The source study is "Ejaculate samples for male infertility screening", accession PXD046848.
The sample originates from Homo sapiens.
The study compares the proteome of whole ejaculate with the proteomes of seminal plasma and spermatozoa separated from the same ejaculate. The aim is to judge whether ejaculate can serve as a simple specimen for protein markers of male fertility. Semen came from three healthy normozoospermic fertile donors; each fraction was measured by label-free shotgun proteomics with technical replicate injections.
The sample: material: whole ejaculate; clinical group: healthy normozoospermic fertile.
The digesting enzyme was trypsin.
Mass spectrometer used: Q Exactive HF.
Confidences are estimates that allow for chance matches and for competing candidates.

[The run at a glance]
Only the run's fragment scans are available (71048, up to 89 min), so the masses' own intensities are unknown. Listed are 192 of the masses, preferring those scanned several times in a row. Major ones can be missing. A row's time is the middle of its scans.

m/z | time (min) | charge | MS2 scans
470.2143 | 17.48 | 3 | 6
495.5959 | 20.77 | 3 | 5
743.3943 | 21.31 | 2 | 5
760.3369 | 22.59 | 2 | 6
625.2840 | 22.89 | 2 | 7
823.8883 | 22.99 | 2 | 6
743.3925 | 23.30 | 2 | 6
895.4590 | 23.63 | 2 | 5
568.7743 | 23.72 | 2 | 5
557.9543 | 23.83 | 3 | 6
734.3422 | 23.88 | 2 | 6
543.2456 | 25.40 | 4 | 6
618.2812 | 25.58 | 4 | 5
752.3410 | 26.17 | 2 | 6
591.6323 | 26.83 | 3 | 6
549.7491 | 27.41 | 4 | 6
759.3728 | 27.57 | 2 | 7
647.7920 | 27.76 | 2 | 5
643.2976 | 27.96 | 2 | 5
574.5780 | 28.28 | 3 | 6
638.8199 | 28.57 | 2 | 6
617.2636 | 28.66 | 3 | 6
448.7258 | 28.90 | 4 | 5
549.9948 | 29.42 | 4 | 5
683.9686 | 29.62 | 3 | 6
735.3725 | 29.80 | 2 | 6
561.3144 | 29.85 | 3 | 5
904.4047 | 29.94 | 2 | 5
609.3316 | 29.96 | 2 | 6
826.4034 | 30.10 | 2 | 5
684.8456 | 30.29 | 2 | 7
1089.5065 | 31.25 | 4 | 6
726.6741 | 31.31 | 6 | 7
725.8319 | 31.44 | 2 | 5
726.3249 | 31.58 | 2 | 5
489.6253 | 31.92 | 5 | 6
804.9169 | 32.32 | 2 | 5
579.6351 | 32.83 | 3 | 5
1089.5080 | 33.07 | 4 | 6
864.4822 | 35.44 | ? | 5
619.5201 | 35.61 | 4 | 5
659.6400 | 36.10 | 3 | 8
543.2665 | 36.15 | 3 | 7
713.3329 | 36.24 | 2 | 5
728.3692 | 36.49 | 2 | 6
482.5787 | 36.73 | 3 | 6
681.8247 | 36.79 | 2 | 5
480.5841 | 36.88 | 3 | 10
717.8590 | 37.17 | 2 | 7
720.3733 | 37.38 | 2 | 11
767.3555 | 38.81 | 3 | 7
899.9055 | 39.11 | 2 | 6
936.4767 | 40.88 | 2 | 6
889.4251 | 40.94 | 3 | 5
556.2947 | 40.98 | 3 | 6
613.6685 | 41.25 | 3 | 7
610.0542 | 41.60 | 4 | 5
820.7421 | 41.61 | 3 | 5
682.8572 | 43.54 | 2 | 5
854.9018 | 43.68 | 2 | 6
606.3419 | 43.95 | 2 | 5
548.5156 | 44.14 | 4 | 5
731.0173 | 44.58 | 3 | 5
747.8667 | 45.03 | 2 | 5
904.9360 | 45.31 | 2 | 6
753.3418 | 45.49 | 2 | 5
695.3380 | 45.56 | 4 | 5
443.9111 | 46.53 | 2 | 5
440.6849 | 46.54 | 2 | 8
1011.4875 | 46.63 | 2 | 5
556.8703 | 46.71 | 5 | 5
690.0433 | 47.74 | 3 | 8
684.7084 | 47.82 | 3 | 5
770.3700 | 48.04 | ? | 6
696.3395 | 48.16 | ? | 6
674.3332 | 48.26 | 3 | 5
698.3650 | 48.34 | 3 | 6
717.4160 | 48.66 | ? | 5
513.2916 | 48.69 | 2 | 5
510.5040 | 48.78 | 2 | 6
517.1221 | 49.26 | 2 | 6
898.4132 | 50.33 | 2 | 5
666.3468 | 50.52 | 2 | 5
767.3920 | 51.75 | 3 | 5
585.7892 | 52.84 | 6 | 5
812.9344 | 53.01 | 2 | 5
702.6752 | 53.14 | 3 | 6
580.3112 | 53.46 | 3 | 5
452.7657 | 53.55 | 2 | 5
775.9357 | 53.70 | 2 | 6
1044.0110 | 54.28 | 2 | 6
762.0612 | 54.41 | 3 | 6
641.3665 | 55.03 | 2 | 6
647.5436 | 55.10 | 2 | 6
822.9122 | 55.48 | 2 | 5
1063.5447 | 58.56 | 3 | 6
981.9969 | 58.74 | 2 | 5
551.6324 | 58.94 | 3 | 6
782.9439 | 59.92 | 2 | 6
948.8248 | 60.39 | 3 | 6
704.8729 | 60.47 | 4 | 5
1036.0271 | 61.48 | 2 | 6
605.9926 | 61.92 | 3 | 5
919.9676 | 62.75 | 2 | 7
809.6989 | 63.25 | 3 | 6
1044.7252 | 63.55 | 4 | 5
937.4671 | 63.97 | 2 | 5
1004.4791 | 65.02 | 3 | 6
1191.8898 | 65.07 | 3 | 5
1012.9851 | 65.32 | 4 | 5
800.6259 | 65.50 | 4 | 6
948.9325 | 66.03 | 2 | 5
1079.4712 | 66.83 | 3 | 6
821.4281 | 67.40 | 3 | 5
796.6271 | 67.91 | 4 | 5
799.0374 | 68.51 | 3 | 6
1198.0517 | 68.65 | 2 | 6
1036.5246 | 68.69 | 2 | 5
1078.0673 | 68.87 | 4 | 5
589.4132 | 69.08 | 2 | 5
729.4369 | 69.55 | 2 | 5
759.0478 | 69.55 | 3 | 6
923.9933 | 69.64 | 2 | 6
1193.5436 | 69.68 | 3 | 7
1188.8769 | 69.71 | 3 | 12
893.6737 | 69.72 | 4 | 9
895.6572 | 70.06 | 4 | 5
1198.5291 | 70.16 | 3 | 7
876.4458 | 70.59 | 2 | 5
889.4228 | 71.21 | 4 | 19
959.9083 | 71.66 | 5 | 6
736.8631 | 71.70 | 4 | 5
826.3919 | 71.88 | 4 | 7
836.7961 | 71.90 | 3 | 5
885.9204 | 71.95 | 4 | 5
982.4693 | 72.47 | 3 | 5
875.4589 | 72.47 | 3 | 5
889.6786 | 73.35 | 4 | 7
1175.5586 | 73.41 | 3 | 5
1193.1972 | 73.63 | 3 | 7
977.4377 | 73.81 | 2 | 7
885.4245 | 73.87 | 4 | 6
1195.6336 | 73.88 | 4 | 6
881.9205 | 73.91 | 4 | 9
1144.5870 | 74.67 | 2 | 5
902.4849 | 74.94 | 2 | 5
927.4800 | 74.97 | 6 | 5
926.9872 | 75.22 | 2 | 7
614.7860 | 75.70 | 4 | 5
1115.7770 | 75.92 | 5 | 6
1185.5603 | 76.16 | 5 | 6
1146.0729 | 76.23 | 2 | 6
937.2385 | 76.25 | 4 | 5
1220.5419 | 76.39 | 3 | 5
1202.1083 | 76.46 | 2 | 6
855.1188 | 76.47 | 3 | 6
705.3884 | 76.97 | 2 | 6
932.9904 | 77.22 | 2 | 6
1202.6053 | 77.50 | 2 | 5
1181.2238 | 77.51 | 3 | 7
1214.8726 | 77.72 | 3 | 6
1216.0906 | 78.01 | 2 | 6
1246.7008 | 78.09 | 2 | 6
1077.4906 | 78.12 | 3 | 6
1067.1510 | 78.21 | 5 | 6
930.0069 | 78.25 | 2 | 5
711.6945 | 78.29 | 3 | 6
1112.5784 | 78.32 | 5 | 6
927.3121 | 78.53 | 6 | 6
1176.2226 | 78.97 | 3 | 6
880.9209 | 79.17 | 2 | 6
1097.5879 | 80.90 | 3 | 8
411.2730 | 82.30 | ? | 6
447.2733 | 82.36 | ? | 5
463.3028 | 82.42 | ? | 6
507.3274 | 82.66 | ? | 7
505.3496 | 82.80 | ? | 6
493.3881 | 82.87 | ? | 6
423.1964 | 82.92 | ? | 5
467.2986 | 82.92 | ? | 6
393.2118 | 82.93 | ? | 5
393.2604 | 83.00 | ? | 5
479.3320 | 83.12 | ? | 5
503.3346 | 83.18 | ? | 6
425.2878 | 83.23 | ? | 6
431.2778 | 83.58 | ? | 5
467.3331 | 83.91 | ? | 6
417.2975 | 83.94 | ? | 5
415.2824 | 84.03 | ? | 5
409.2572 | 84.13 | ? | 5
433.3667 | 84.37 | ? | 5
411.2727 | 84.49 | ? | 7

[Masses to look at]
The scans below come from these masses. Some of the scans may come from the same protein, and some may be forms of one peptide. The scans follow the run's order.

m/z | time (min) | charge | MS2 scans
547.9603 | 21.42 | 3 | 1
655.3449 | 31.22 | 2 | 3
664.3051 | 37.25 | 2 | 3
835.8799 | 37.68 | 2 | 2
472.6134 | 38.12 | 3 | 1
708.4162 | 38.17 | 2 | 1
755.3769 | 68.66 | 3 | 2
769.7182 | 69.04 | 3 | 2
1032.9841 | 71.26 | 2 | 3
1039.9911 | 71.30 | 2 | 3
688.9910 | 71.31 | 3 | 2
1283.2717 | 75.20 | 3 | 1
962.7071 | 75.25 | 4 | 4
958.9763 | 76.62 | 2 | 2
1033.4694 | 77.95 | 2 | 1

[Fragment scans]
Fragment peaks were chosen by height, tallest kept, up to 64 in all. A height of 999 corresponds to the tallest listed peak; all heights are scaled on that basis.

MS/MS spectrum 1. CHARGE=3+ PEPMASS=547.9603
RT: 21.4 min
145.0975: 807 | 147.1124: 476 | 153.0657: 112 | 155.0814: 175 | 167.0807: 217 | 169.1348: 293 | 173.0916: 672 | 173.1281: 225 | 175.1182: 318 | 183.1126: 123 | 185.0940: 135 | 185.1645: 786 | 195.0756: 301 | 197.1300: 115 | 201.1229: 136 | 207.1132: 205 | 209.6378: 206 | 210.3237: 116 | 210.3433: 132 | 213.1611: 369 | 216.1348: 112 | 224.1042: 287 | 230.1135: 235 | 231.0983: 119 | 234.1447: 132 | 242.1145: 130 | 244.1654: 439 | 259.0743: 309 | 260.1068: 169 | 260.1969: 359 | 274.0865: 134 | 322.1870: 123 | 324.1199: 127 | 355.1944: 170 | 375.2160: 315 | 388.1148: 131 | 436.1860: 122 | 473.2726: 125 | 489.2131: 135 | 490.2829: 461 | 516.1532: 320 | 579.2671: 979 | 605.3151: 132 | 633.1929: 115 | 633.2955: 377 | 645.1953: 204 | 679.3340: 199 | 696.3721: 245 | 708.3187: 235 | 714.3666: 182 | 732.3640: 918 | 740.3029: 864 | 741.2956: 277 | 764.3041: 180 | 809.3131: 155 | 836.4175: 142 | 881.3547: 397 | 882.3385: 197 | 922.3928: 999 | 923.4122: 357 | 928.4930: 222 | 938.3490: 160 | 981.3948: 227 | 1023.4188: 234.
Suggested sequence: VLTQASNPVVC(+57.02)TQPK, 0.99
Assigned peaks: {"y_1": 147.1124, "a_2": 185.1645, "b_2": 213.1611, "y_2": 244.1654, "y_3-NH3": 355.1944, "y_4": 473.2726, "internal-VC(+57.02)TQ": 489.2131, "y_5": 633.2955, "b_7-H2O": 696.3721, "b_7": 714.3666, "y_6": 732.3640, "y_8": 928.4930}

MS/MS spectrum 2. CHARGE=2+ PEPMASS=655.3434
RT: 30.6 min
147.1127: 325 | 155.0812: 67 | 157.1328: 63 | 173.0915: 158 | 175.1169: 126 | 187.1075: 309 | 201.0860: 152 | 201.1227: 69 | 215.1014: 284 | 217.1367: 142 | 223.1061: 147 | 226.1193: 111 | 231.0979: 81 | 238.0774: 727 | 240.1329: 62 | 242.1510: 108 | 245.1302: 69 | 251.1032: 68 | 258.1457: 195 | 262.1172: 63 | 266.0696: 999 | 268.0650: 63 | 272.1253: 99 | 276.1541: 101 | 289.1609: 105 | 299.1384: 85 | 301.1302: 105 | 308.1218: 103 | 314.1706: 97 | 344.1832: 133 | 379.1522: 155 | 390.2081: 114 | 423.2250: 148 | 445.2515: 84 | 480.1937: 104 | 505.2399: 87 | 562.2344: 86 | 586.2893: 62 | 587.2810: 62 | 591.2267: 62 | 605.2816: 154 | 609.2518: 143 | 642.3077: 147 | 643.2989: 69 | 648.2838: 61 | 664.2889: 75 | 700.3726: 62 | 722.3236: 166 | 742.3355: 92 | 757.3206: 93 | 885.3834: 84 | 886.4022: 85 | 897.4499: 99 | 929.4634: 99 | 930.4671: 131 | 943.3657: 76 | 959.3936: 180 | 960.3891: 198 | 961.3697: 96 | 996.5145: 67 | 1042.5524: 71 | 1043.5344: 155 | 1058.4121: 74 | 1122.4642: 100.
Suggested sequence: DVVVSLYHYSK, 0.90
Assigned peaks: {"y_1": 147.1127, "a_2": 187.1075, "b_2": 215.1014, "b_3": 314.1706, "y_7": 897.4499, "y_8": 996.5145}
Apparently also in the isolation window: EAALSYGFYGC(+57.02)HC(+57.02)GVGGR, charge 3, m/z 654.28; its peaks: y_1 175.1169, b_2 201.0860, b_3 272.1253, y_3 289.1609, y_5 445.2515, y_6 605.2816, y_7 742.3355, y_9 959.3936

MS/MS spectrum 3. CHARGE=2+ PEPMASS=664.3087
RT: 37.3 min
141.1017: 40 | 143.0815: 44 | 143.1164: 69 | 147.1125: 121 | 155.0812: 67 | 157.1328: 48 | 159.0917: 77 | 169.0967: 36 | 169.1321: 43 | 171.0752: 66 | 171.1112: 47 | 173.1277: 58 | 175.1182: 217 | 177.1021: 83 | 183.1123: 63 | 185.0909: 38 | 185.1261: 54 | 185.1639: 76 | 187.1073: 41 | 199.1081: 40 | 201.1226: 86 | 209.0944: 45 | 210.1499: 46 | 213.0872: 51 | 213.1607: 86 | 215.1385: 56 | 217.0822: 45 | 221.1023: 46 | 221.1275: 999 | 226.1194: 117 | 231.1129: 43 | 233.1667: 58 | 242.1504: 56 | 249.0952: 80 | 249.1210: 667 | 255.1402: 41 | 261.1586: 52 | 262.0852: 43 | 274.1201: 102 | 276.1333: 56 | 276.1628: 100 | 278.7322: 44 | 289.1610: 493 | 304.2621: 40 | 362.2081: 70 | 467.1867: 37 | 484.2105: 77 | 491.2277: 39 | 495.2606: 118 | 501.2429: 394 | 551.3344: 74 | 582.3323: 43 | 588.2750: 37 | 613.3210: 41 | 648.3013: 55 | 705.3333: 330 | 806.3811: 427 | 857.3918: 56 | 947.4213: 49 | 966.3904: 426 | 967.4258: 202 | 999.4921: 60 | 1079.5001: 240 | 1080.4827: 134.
Suggested sequence: TFLC(+57.02)TGFPDGGR, 0.99
Assigned peaks: {"y_1": 175.1182, "internal-PD-CO": 185.0909, "internal-PD": 213.0872, "a_2": 221.1275, "b_2-H2O": 231.1129, "internal-FL-CO": 233.1667, "b_2": 249.1210, "internal-FL": 261.1586, "internal-C(+57.02)T": 262.0852, "internal-LC(+57.02)": 274.1201, "y_3": 289.1610, "b_3": 362.2081, "y_5-NH3": 484.2105, "y_5": 501.2429, "y_6": 648.3013, "y_7": 705.3333, "y_8": 806.3811, "y_10": 1079.5001}

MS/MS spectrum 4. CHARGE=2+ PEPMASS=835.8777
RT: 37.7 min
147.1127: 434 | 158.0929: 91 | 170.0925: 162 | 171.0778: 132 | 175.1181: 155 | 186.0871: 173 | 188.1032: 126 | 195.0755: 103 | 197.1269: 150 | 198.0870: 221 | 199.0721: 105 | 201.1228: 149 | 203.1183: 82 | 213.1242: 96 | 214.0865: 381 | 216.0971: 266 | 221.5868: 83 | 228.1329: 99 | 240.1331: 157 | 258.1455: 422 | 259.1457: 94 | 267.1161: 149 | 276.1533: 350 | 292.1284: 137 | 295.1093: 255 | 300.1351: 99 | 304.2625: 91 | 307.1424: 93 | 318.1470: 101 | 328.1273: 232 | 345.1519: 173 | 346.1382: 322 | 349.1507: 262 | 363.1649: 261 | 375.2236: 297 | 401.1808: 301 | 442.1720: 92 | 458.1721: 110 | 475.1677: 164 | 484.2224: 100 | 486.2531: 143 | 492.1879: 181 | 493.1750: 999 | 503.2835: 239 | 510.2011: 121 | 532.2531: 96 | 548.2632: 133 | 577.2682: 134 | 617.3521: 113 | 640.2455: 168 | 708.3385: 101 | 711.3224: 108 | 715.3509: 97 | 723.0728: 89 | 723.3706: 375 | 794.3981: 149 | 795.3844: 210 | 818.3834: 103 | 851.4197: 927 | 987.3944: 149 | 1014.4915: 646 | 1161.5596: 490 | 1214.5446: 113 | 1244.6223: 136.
Suggested sequence: QSFM(+15.99)FYGAGYQVEK, 0.99
Assigned peaks: {"y_1": 147.1127, "internal-GAG": 186.0871, "a_2": 188.1032, "b_2-H2O": 198.0870, "b_2-NH3": 199.0721, "b_2": 216.0971, "internal-QV": 228.1329, "y_2-H2O": 258.1455, "internal-FM(+15.99)-CO": 267.1161, "y_2": 276.1533, "internal-YQ": 292.1284, "internal-FM(+15.99)": 295.1093, "b_3-H2O": 345.1519, "b_3-NH3": 346.1382, "internal-GYQ": 349.1507, "b_3": 363.1649, "y_3": 375.2236, "internal-M(+15.99)FY": 458.1721, "y_4-NH3": 486.2531, "b_4-H2O": 492.1879, "b_4-NH3": 493.1750, "y_4": 503.2835, "b_4": 510.2011, "b_5-NH3": 640.2455, "y_6": 723.3706, "y_7": 794.3981, "y_8": 851.4197, "b_9-H2O": 987.3944, "y_9": 1014.4915, "y_10": 1161.5596}

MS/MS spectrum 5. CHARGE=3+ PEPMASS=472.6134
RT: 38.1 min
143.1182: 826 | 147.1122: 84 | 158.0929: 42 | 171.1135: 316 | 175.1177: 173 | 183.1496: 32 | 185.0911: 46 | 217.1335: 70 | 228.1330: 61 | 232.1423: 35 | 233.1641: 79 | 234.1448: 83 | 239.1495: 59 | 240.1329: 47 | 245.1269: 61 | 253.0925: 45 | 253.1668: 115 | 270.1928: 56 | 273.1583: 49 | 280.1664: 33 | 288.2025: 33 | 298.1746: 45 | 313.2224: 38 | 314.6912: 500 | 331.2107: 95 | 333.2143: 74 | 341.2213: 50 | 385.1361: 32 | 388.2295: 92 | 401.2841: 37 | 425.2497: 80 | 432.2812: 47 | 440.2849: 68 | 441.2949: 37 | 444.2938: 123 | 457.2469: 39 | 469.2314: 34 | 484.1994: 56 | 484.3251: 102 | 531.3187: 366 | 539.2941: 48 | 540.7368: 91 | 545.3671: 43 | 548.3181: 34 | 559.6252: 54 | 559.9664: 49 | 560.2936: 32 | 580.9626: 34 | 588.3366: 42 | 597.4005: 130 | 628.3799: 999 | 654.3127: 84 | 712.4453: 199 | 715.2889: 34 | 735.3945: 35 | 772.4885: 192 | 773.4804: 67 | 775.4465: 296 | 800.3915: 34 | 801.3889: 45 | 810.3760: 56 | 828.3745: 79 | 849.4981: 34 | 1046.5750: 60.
Suggested sequence: LQKPLTFNDLVK, 0.30 / another sequence or form, 0.70
Assigned peaks: {"y_1": 147.1122, "b_6++": 341.2213, "y_5": 588.3366, "y_6": 735.3945, "y_9": 1046.5750}

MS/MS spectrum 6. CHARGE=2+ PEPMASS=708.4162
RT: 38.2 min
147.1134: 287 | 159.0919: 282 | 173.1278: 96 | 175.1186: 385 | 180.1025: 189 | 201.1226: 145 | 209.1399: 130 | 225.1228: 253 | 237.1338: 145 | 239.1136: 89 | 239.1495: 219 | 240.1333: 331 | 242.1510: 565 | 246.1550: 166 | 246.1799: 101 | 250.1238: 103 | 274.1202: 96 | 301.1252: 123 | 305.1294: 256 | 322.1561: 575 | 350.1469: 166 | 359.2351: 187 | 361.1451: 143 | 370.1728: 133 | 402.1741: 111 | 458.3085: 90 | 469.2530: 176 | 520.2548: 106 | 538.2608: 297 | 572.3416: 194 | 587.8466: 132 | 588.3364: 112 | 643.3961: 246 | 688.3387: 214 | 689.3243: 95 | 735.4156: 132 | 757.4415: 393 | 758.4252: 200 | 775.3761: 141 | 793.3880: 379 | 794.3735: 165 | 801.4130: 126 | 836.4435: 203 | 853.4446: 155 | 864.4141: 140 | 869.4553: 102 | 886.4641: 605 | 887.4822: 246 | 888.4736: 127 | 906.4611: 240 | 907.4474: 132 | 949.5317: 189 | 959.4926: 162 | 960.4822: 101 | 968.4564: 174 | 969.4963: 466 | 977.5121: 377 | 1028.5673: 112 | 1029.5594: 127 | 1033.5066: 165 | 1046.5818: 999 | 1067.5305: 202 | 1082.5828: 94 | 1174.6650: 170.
Suggested sequence: LQKPLTFNDLVK, 0.99
Assigned peaks: {"y_1": 147.1134, "b_2-NH3": 225.1228, "b_2": 242.1510, "y_2": 246.1799, "y_10++": 587.8466, "y_5": 588.3364, "y_6": 735.4156, "y_7": 836.4435, "y_8": 949.5317, "y_9-H2O": 1028.5673, "y_9-NH3": 1029.5594, "y_9": 1046.5818, "y_10": 1174.6650}

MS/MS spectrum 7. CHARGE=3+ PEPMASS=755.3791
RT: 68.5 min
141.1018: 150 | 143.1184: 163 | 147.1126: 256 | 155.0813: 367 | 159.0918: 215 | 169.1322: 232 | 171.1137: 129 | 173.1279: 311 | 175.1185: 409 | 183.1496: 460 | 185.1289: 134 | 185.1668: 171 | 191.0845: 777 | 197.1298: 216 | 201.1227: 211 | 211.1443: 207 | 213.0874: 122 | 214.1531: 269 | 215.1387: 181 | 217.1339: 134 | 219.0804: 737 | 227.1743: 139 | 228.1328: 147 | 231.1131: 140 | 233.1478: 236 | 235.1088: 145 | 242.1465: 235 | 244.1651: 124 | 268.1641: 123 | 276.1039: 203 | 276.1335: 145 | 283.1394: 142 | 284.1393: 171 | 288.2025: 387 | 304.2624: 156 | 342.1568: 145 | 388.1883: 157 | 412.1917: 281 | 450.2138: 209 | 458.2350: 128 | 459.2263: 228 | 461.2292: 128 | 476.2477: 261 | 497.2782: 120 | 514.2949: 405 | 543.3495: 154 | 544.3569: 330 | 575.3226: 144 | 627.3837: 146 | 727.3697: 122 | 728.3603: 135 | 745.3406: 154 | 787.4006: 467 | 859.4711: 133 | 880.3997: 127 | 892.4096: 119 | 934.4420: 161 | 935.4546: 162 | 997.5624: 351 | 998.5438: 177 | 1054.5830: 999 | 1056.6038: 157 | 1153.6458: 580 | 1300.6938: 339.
Suggested sequence: M(+15.99)AGAFQFGHFVGPIC(+57.02)LPELR picked at isotope +1, 0.98
Assigned peaks: {"b_2-CH4SO": 155.0813, "y_1": 175.1185, "a_2": 191.0845, "b_2": 219.0804, "internal-GPI": 268.1641, "b_3": 276.1039, "internal-GAF": 276.1335, "b_4-CH4SO": 283.1394, "y_2": 288.2025, "internal-FGH": 342.1568, "y_4-NH3": 497.2782, "y_4": 514.2949, "y_5": 627.3837, "y_6": 787.4006, "y_8": 997.5624, "y_9": 1054.5830, "y_10": 1153.6458, "y_11": 1300.6938}

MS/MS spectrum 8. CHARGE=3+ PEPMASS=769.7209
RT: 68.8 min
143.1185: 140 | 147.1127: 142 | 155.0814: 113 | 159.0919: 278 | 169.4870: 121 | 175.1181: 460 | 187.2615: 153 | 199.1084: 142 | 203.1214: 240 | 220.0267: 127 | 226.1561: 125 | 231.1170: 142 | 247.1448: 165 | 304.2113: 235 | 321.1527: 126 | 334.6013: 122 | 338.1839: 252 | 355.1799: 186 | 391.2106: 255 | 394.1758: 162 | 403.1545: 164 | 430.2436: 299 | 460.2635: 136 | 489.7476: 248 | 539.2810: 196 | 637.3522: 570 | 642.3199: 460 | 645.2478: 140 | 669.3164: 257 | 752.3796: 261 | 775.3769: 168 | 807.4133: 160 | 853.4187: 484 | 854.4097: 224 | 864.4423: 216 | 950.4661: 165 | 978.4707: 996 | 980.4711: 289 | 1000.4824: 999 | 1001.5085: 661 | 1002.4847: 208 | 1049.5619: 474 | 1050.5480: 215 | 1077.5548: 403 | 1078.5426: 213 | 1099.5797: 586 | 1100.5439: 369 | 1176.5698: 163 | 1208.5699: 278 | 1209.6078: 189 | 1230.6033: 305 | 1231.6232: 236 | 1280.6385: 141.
Suggested sequence: AYRPGVYGNVMVFTDWIYR, 0.99
Assigned peaks: {"internal-PG": 155.0814, "W immonium": 159.0919, "y_1": 175.1181, "internal-VM-CO": 203.1214, "internal-VM": 231.1170, "internal-VF": 247.1448, "y_2-NH3": 321.1527, "y_2": 338.1839, "b_3": 391.2106, "b_9++": 489.7476, "b_10++": 539.2810, "y_4": 637.3522, "y_5": 752.3796, "b_7": 807.4133, "y_6": 853.4187, "b_8": 864.4423, "y_16-NH3++": 950.4661, "b_9": 978.4707, "y_7": 1000.4824, "a_10": 1049.5619, "b_10": 1077.5548, "b_11": 1208.5699, "y_9": 1230.6033}

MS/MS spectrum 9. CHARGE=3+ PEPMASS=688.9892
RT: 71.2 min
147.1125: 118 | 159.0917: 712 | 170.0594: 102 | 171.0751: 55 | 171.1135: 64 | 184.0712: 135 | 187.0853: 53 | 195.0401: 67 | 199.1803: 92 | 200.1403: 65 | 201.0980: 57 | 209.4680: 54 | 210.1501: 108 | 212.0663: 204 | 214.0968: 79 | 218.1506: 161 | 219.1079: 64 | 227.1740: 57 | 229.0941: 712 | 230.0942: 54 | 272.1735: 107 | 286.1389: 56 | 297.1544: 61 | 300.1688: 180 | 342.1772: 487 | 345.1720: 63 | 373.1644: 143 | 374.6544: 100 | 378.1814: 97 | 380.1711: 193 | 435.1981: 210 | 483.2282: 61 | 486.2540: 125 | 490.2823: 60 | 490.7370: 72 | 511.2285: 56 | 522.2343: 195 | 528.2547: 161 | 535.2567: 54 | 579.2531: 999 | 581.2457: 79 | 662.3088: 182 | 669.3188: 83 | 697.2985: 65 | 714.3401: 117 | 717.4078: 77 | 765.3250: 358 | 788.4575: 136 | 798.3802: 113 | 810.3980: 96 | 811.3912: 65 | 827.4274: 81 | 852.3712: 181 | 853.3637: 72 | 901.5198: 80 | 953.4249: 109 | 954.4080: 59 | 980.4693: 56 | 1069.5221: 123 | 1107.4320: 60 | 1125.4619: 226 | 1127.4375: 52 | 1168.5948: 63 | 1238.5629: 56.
Suggested sequence: NNIWWLIGDTSWGSGC(+57.02)AK, 0.99
Assigned peaks: {"y_1": 147.1125, "W immonium": 159.0917, "internal-IG": 171.1135, "internal-LI-CO": 199.1803, "y_2-H2O": 200.1403, "a_2": 201.0980, "b_2-NH3": 212.0663, "y_2": 218.1506, "internal-LI": 227.1740, "b_2": 229.0941, "internal-IW-CO": 272.1735, "internal-IGD": 286.1389, "internal-IW": 300.1688, "b_3": 342.1772, "internal-WW-CO": 345.1720, "internal-WW": 373.1644, "y_7-NH3++": 374.6544, "y_3": 378.1814, "y_4": 435.1981, "internal-IWW": 486.2540, "b_4-NH3": 511.2285, "y_5": 522.2343, "b_4": 528.2547, "y_6": 579.2531, "b_5-NH3": 697.2985, "b_5": 714.3401, "y_7": 765.3250, "b_6-NH3": 810.3980, "b_6": 827.4274, "y_8": 852.3712, "y_9": 953.4249, "y_11-H2O": 1107.4320, "y_11": 1125.4619, "y_12": 1238.5629}

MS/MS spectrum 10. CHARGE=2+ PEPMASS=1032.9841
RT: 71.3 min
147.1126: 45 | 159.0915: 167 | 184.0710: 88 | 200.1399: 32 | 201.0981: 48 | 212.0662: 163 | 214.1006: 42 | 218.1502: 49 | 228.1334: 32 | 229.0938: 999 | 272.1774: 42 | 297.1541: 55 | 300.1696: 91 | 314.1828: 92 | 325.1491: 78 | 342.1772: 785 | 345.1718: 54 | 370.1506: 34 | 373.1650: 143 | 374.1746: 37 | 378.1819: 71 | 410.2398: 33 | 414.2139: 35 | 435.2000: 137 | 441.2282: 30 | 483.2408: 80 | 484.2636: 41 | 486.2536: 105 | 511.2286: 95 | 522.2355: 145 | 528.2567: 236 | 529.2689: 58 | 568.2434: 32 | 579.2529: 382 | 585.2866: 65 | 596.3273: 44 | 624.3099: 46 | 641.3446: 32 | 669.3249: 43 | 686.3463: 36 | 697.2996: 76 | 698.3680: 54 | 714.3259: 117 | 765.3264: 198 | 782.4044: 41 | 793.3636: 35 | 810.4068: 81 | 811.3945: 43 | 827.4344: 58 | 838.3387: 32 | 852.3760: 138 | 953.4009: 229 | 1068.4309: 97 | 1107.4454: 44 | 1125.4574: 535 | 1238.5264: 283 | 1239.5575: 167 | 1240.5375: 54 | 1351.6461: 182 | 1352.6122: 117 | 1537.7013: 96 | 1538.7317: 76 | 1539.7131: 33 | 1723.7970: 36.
The same neutral mass as scan 9, at another charge and at about the same time. Shared peaks include scan 9's y_2, y_3, y_4, y_5, y_6, y_7, y_8 and y_11.
Suggested sequence: NNIWWLIGDTSWGSGC(+57.02)AK, 0.99
Assigned peaks: {"y_1": 147.1126, "W immonium": 159.0915, "y_2-H2O": 200.1399, "a_2": 201.0981, "b_2-NH3": 212.0662, "y_2": 218.1502, "internal-NI": 228.1334, "b_2": 229.0938, "internal-IW-CO": 272.1774, "internal-IW": 300.1696, "a_3": 314.1828, "b_3-NH3": 325.1491, "b_3": 342.1772, "internal-WW-CO": 345.1718, "internal-WW": 373.1650, "y_3": 378.1819, "internal-NIW": 414.2139, "y_4": 435.2000, "internal-IWW": 486.2536, "b_4-NH3": 511.2286, "y_5": 522.2355, "b_4": 528.2567, "y_6": 579.2529, "b_5-NH3": 697.2996, "b_5": 714.3259, "y_7": 765.3264, "b_6-NH3": 810.4068, "b_6": 827.4344, "y_8": 852.3760, "y_9": 953.4009, "y_10": 1068.4309, "y_11-H2O": 1107.4454, "y_11": 1125.4574, "y_12": 1238.5264, "y_13": 1351.6461, "y_14": 1537.7013, "y_15": 1723.7970}

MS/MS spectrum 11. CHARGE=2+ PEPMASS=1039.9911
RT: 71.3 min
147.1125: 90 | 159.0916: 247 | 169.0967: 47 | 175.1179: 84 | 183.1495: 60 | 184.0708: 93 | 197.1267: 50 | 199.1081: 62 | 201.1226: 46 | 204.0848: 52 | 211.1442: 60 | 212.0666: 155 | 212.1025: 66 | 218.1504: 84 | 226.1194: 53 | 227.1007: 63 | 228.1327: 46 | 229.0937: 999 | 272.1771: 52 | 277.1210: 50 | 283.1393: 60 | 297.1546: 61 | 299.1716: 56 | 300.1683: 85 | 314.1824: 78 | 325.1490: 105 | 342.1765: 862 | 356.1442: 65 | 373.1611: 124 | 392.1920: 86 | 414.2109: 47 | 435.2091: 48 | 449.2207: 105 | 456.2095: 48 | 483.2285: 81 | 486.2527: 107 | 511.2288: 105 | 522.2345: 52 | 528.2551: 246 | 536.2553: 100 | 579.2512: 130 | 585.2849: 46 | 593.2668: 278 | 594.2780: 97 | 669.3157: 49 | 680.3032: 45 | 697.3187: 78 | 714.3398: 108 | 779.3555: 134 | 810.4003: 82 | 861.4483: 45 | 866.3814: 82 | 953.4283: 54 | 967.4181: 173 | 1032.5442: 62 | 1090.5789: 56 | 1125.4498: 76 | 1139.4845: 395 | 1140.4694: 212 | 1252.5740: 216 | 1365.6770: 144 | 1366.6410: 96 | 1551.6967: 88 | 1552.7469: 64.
Compared with scan 10, this peptide measures about 14.01 Da heavier. Shared peaks include that scan's b_2, b_3, b_4, b_5, y_1 and y_2. Shifted by that mass: scan 10's y_3 to 392.1920, y_4 to 449.2207, y_5 to 536.2553, y_6 to 593.2668, y_7 to 779.3555.
Suggested sequence: NNIWWLIGDTSWGSGC(+71.04)AK, 0.90
Assigned peaks: {"y_1": 147.1125, "W immonium": 159.0916, "y_2-NH3": 201.1226, "b_2-NH3": 212.0666, "y_2": 218.1504, "internal-NI": 228.1327, "b_2": 229.0937, "internal-IW-CO": 272.1771, "internal-IW": 300.1683, "a_3": 314.1824, "b_3-NH3": 325.1490, "b_3": 342.1765, "y_3": 392.1920, "internal-NIW": 414.2109, "y_4": 449.2207, "internal-IWW": 486.2527, "b_4-NH3": 511.2288, "b_4": 528.2551, "y_5": 536.2553, "y_6": 593.2668, "b_5-NH3": 697.3187, "b_5": 714.3398, "y_7": 779.3555, "b_6-NH3": 810.4003, "y_8": 866.3814, "y_9": 967.4181, "y_11": 1139.4845, "y_12": 1252.5740, "y_14": 1551.6967}

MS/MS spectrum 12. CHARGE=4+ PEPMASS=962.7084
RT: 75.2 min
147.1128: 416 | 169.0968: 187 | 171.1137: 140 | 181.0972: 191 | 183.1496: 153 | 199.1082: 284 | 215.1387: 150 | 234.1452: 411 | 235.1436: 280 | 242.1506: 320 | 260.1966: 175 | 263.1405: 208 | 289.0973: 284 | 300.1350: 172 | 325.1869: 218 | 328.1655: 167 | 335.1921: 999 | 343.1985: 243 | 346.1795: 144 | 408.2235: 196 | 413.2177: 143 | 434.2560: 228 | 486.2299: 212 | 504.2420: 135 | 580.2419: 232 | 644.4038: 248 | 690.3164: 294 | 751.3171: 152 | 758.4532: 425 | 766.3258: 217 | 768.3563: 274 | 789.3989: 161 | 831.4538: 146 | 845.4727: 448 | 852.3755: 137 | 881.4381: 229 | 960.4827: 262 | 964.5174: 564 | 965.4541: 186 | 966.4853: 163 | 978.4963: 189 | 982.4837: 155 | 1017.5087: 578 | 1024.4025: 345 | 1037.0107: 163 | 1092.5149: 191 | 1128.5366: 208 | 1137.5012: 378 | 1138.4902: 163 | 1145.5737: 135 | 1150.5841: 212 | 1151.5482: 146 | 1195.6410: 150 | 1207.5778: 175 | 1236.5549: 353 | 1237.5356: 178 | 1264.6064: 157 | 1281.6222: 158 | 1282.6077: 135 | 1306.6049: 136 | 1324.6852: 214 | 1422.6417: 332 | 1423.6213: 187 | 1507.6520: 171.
Suggested sequence: YVYDNLITPAMIC(+57.02)AGFLQGNVDSC(+57.02)QGDSGGPLVTSK, 0.90
Assigned peaks: {"y_1": 147.1128, "internal-PA": 169.0968, "internal-TP-CO": 171.1137, "internal-TP-H2O": 181.0972, "internal-TP": 199.1082, "internal-IT": 215.1387, "y_2": 234.1452, "a_2": 235.1436, "internal-LQ": 242.1506, "b_2": 263.1405, "internal-C(+57.02)Q": 289.0973, "internal-PAM": 300.1350, "internal-GGPL": 325.1869, "y_3": 335.1921, "internal-LQGN": 413.2177, "y_4": 434.2560, "y_6": 644.4038, "b_6-NH3": 751.3171, "y_8": 758.4532, "b_6": 768.3563, "y_9": 845.4727, "y_17-NH3++": 852.3755, "b_7": 881.4381, "y_10": 960.4827, "b_8-NH3": 965.4541, "b_8": 982.4837, "y_11": 1017.5087, "y_12-NH3": 1128.5366, "y_12": 1145.5737, "b_10": 1150.5841, "b_11-NH3": 1264.6064, "b_11": 1281.6222, "y_15": 1507.6520}

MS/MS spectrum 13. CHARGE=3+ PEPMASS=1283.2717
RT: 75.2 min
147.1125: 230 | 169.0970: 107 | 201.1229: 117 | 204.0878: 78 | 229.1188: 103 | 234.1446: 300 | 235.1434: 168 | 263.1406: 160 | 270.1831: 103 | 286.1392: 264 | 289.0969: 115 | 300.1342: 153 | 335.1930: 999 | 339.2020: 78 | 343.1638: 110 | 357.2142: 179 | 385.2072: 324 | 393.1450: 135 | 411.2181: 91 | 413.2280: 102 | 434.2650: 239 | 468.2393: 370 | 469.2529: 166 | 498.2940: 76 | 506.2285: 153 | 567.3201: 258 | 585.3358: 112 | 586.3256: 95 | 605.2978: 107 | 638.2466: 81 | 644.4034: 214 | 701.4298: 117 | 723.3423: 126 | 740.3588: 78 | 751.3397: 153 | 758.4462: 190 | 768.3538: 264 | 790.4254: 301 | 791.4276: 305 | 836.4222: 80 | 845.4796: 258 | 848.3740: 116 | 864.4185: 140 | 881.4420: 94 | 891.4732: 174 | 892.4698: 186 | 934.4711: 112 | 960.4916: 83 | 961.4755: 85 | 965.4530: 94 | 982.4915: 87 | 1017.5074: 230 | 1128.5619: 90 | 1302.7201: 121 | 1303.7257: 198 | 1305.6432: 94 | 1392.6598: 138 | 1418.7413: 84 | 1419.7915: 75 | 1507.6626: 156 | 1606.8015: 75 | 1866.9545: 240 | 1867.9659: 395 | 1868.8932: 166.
Same neutral mass as scan 12, in a different charge state and at about the same time. Shared peaks include that scan's y_3, y_4, y_6, y_8, y_9, y_10, y_11 and y_15.
Suggested sequence: YVYDNLITPAMIC(+57.02)AGFLQGNVDSC(+57.02)QGDSGGPLVTSK, 0.90
Assigned peaks: {"y_1": 147.1125, "internal-PA": 169.0970, "internal-VT": 201.1229, "y_2": 234.1446, "a_2": 235.1434, "b_2": 263.1406, "internal-C(+57.02)Q": 289.0969, "y_3": 335.1930, "internal-DNL": 343.1638, "y_4": 434.2650, "internal-PLVTS": 498.2940, "internal-YDNL": 506.2285, "b_5-NH3": 638.2466, "y_6": 644.4034, "y_7": 701.4298, "a_6": 740.3588, "b_6-NH3": 751.3397, "y_8": 758.4462, "b_6": 768.3538, "y_9": 845.4796, "b_7-NH3": 864.4185, "b_7": 881.4420, "y_10": 960.4916, "b_8-NH3": 965.4530, "b_8": 982.4915, "y_11": 1017.5074, "y_12-NH3": 1128.5619, "y_14": 1392.6598, "y_15": 1507.6626}

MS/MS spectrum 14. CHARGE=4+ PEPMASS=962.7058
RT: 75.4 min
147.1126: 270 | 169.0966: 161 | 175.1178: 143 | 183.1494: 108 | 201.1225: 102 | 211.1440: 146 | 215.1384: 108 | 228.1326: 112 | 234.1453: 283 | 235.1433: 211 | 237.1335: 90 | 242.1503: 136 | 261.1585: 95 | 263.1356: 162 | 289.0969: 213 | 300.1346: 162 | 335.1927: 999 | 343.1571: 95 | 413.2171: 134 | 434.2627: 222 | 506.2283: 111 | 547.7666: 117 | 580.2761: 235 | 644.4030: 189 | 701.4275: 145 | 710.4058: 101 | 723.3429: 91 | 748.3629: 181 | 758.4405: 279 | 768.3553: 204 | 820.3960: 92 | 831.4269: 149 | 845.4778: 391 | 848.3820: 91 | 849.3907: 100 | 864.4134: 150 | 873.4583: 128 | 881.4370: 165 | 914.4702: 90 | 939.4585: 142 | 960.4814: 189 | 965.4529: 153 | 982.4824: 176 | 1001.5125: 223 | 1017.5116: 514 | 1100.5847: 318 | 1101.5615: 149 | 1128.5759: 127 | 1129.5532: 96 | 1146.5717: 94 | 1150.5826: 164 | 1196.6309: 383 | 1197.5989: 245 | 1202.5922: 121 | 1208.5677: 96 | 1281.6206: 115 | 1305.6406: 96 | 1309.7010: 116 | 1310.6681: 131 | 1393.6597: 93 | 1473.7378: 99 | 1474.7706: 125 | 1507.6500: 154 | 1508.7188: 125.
The same neutral mass as scan 13, in a different charge state and at about the same time. Shared peaks include scan 13's y_4, y_6, y_7, y_8, y_9, y_10, y_11 and y_15.
Suggested sequence: YVYDNLITPAMIC(+57.02)AGFLQGNVDSC(+57.02)QGDSGGPLVTSK, 0.90
Assigned peaks: {"y_1": 147.1126, "internal-PA": 169.0966, "internal-PL-CO": 183.1494, "internal-VT": 201.1225, "internal-PL": 211.1440, "internal-IT": 215.1384, "internal-NL": 228.1326, "y_2": 234.1453, "a_2": 235.1433, "internal-LQ": 242.1503, "internal-FL": 261.1585, "b_2": 263.1356, "internal-C(+57.02)Q": 289.0969, "y_3": 335.1927, "internal-LQGN": 413.2171, "y_4": 434.2627, "internal-YDNL": 506.2283, "y_6": 644.4030, "y_7": 701.4275, "y_8": 758.4405, "b_6": 768.3553, "y_9": 845.4778, "b_7-NH3": 864.4134, "b_7": 881.4370, "y_10": 960.4814, "b_8-NH3": 965.4529, "b_8": 982.4824, "y_11": 1017.5116, "b_10": 1150.5826, "b_11": 1281.6206, "y_15": 1507.6500}

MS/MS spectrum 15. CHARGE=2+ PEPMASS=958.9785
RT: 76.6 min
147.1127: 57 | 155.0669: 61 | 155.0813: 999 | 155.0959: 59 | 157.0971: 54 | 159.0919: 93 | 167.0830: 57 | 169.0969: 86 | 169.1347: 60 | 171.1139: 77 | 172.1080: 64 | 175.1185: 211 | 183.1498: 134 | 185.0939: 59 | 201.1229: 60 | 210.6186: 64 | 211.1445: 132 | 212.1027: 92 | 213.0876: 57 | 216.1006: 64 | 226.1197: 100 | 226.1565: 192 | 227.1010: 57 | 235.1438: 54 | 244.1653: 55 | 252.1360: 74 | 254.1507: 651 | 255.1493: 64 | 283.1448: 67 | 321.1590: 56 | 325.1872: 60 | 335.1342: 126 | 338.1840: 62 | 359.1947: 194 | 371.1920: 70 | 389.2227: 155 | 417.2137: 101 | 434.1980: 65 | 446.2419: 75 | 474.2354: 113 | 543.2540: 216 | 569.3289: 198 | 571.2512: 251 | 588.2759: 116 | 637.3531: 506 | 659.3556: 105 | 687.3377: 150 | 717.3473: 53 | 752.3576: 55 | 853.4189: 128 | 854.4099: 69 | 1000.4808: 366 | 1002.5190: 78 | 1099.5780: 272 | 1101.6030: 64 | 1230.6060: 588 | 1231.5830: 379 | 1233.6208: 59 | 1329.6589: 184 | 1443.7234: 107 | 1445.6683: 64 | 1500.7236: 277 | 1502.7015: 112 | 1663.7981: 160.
Against scan 8, this peptide measures about 390.20 Da lighter. Shared peaks include scan 8's y_1, y_2, y_4, y_6, y_7 and y_9. Shifted by that mass: that scan's b_7 to 417.2137 (b_4 here), b_8 to 474.2354 (b_5 here), b_9 to 588.2759 (b_6 here).
Suggested sequence: PGVYGNVMVFTDWIYR, 0.99
Assigned peaks: {"b_2": 155.0813, "internal-GV": 157.0971, "W immonium": 159.0919, "y_1": 175.1185, "a_3": 226.1565, "b_3": 254.1507, "y_2-NH3": 321.1590, "internal-YGN": 335.1342, "y_2": 338.1840, "b_4": 417.2137, "a_5": 446.2419, "b_5": 474.2354, "b_6-NH3": 571.2512, "b_6": 588.2759, "y_4": 637.3531, "a_7": 659.3556, "b_7": 687.3377, "y_5": 752.3576, "y_6": 853.4189, "y_7": 1000.4808, "y_8": 1099.5780, "y_9": 1230.6060, "y_10": 1329.6589, "y_11": 1443.7234, "y_12": 1500.7236, "y_13": 1663.7981}

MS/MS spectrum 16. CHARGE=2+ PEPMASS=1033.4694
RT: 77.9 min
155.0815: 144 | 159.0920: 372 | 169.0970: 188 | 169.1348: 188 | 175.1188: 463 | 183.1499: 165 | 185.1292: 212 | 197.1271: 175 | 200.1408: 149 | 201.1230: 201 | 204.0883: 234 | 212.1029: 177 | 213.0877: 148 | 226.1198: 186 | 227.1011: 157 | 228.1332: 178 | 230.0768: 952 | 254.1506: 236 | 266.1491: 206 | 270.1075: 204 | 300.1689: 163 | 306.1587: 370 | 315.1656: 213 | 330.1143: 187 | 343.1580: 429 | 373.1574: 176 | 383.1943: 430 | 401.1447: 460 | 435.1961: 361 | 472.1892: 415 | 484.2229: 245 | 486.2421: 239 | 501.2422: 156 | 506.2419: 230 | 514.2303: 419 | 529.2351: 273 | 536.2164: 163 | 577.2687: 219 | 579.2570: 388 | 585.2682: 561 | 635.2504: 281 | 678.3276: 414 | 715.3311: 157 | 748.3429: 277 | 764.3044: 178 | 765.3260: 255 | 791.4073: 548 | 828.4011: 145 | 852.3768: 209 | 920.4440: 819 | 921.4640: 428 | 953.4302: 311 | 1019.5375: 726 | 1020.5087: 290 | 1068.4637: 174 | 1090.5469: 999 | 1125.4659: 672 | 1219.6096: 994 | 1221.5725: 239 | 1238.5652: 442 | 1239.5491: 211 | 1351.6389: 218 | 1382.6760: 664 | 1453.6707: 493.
Against scan 10, the neutral mass is about 0.97 Da heavier. The peaks in common include scan 10's y_4, y_6, y_7, y_8, y_11 and y_13. Moved by the same mass: scan 10's b_4 to 529.2351, b_6 to 828.4011.
Suggested sequence: N(+0.98)NIWWLIGDTSWGSGC(+57.02)AK, 0.70 / NN(+0.98)IWWLIGDTSWGSGC(+57.02)AK, 0.30
The site of the modification is ambiguous.
Assigned peaks (first sequence): {"W immonium": 159.0920, "y_2-H2O": 200.1408, "y_2-NH3": 201.1230, "b_2": 230.0768, "a_3": 315.1656, "b_3": 343.1580, "y_4": 435.1961, "b_4": 529.2351, "y_6": 579.2570, "b_5": 715.3311, "y_7": 765.3260, "b_6": 828.4011, "y_8": 852.3768, "y_9": 953.4302, "y_11": 1125.4659, "y_12": 1238.5652, "y_13": 1351.6389}

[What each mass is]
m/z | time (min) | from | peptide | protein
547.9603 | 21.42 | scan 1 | VLTQASNPVVC(+57.02)TQPK | TMPRSS2
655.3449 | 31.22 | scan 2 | DVVVSLYHYSK | SULT2B1
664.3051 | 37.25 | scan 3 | TFLC(+57.02)TGFPDGGR | OVCH2
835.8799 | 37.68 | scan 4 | QSFM(+15.99)FYGAGYQVEK | TMPRSS2
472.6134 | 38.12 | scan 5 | LQKPLTFNDLVK (only a guess) | TMPRSS2, if the peptide is right
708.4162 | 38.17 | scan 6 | LQKPLTFNDLVK | TMPRSS2
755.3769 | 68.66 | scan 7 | M(+15.99)AGAFQFGHFVGPIC(+57.02)LPELR picked at isotope +1 | OVCH2
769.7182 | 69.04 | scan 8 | AYRPGVYGNVMVFTDWIYR | TMPRSS2
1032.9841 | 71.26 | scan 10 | NNIWWLIGDTSWGSGC(+57.02)AK | TMPRSS2
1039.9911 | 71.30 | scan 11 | NNIWWLIGDTSWGSGC(+71.04)AK | TMPRSS2
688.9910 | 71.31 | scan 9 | NNIWWLIGDTSWGSGC(+57.02)AK | TMPRSS2
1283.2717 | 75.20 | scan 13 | YVYDNLITPAMIC(+57.02)AGFLQGNVDSC(+57.02)QGDSGGPLVTSK | TMPRSS2
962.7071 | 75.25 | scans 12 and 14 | YVYDNLITPAMIC(+57.02)AGFLQGNVDSC(+57.02)QGDSGGPLVTSK | TMPRSS2
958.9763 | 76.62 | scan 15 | PGVYGNVMVFTDWIYR | TMPRSS2
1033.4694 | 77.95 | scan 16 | N(+0.98)NIWWLIGDTSWGSGC(+57.02)AK (site uncertain) | TMPRSS2

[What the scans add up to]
- Scans 1, 4, 6, 8, 9, 10, 11, 12, 13, 14, 15 and 16: 7 peptides of Transmembrane protease serine 2 (TMPRSS2, O15393). These scans cover residues 56-70, 317-330, 351-362 and 414-486 of its 492 residues. Scan 5 may belong here too.
- Scans 3 and 7: 2 peptides of Ovochymase-2 (OVCH2, Q7RTZ1). These scans cover residues 148-167 and 222-233 of its 564 residues.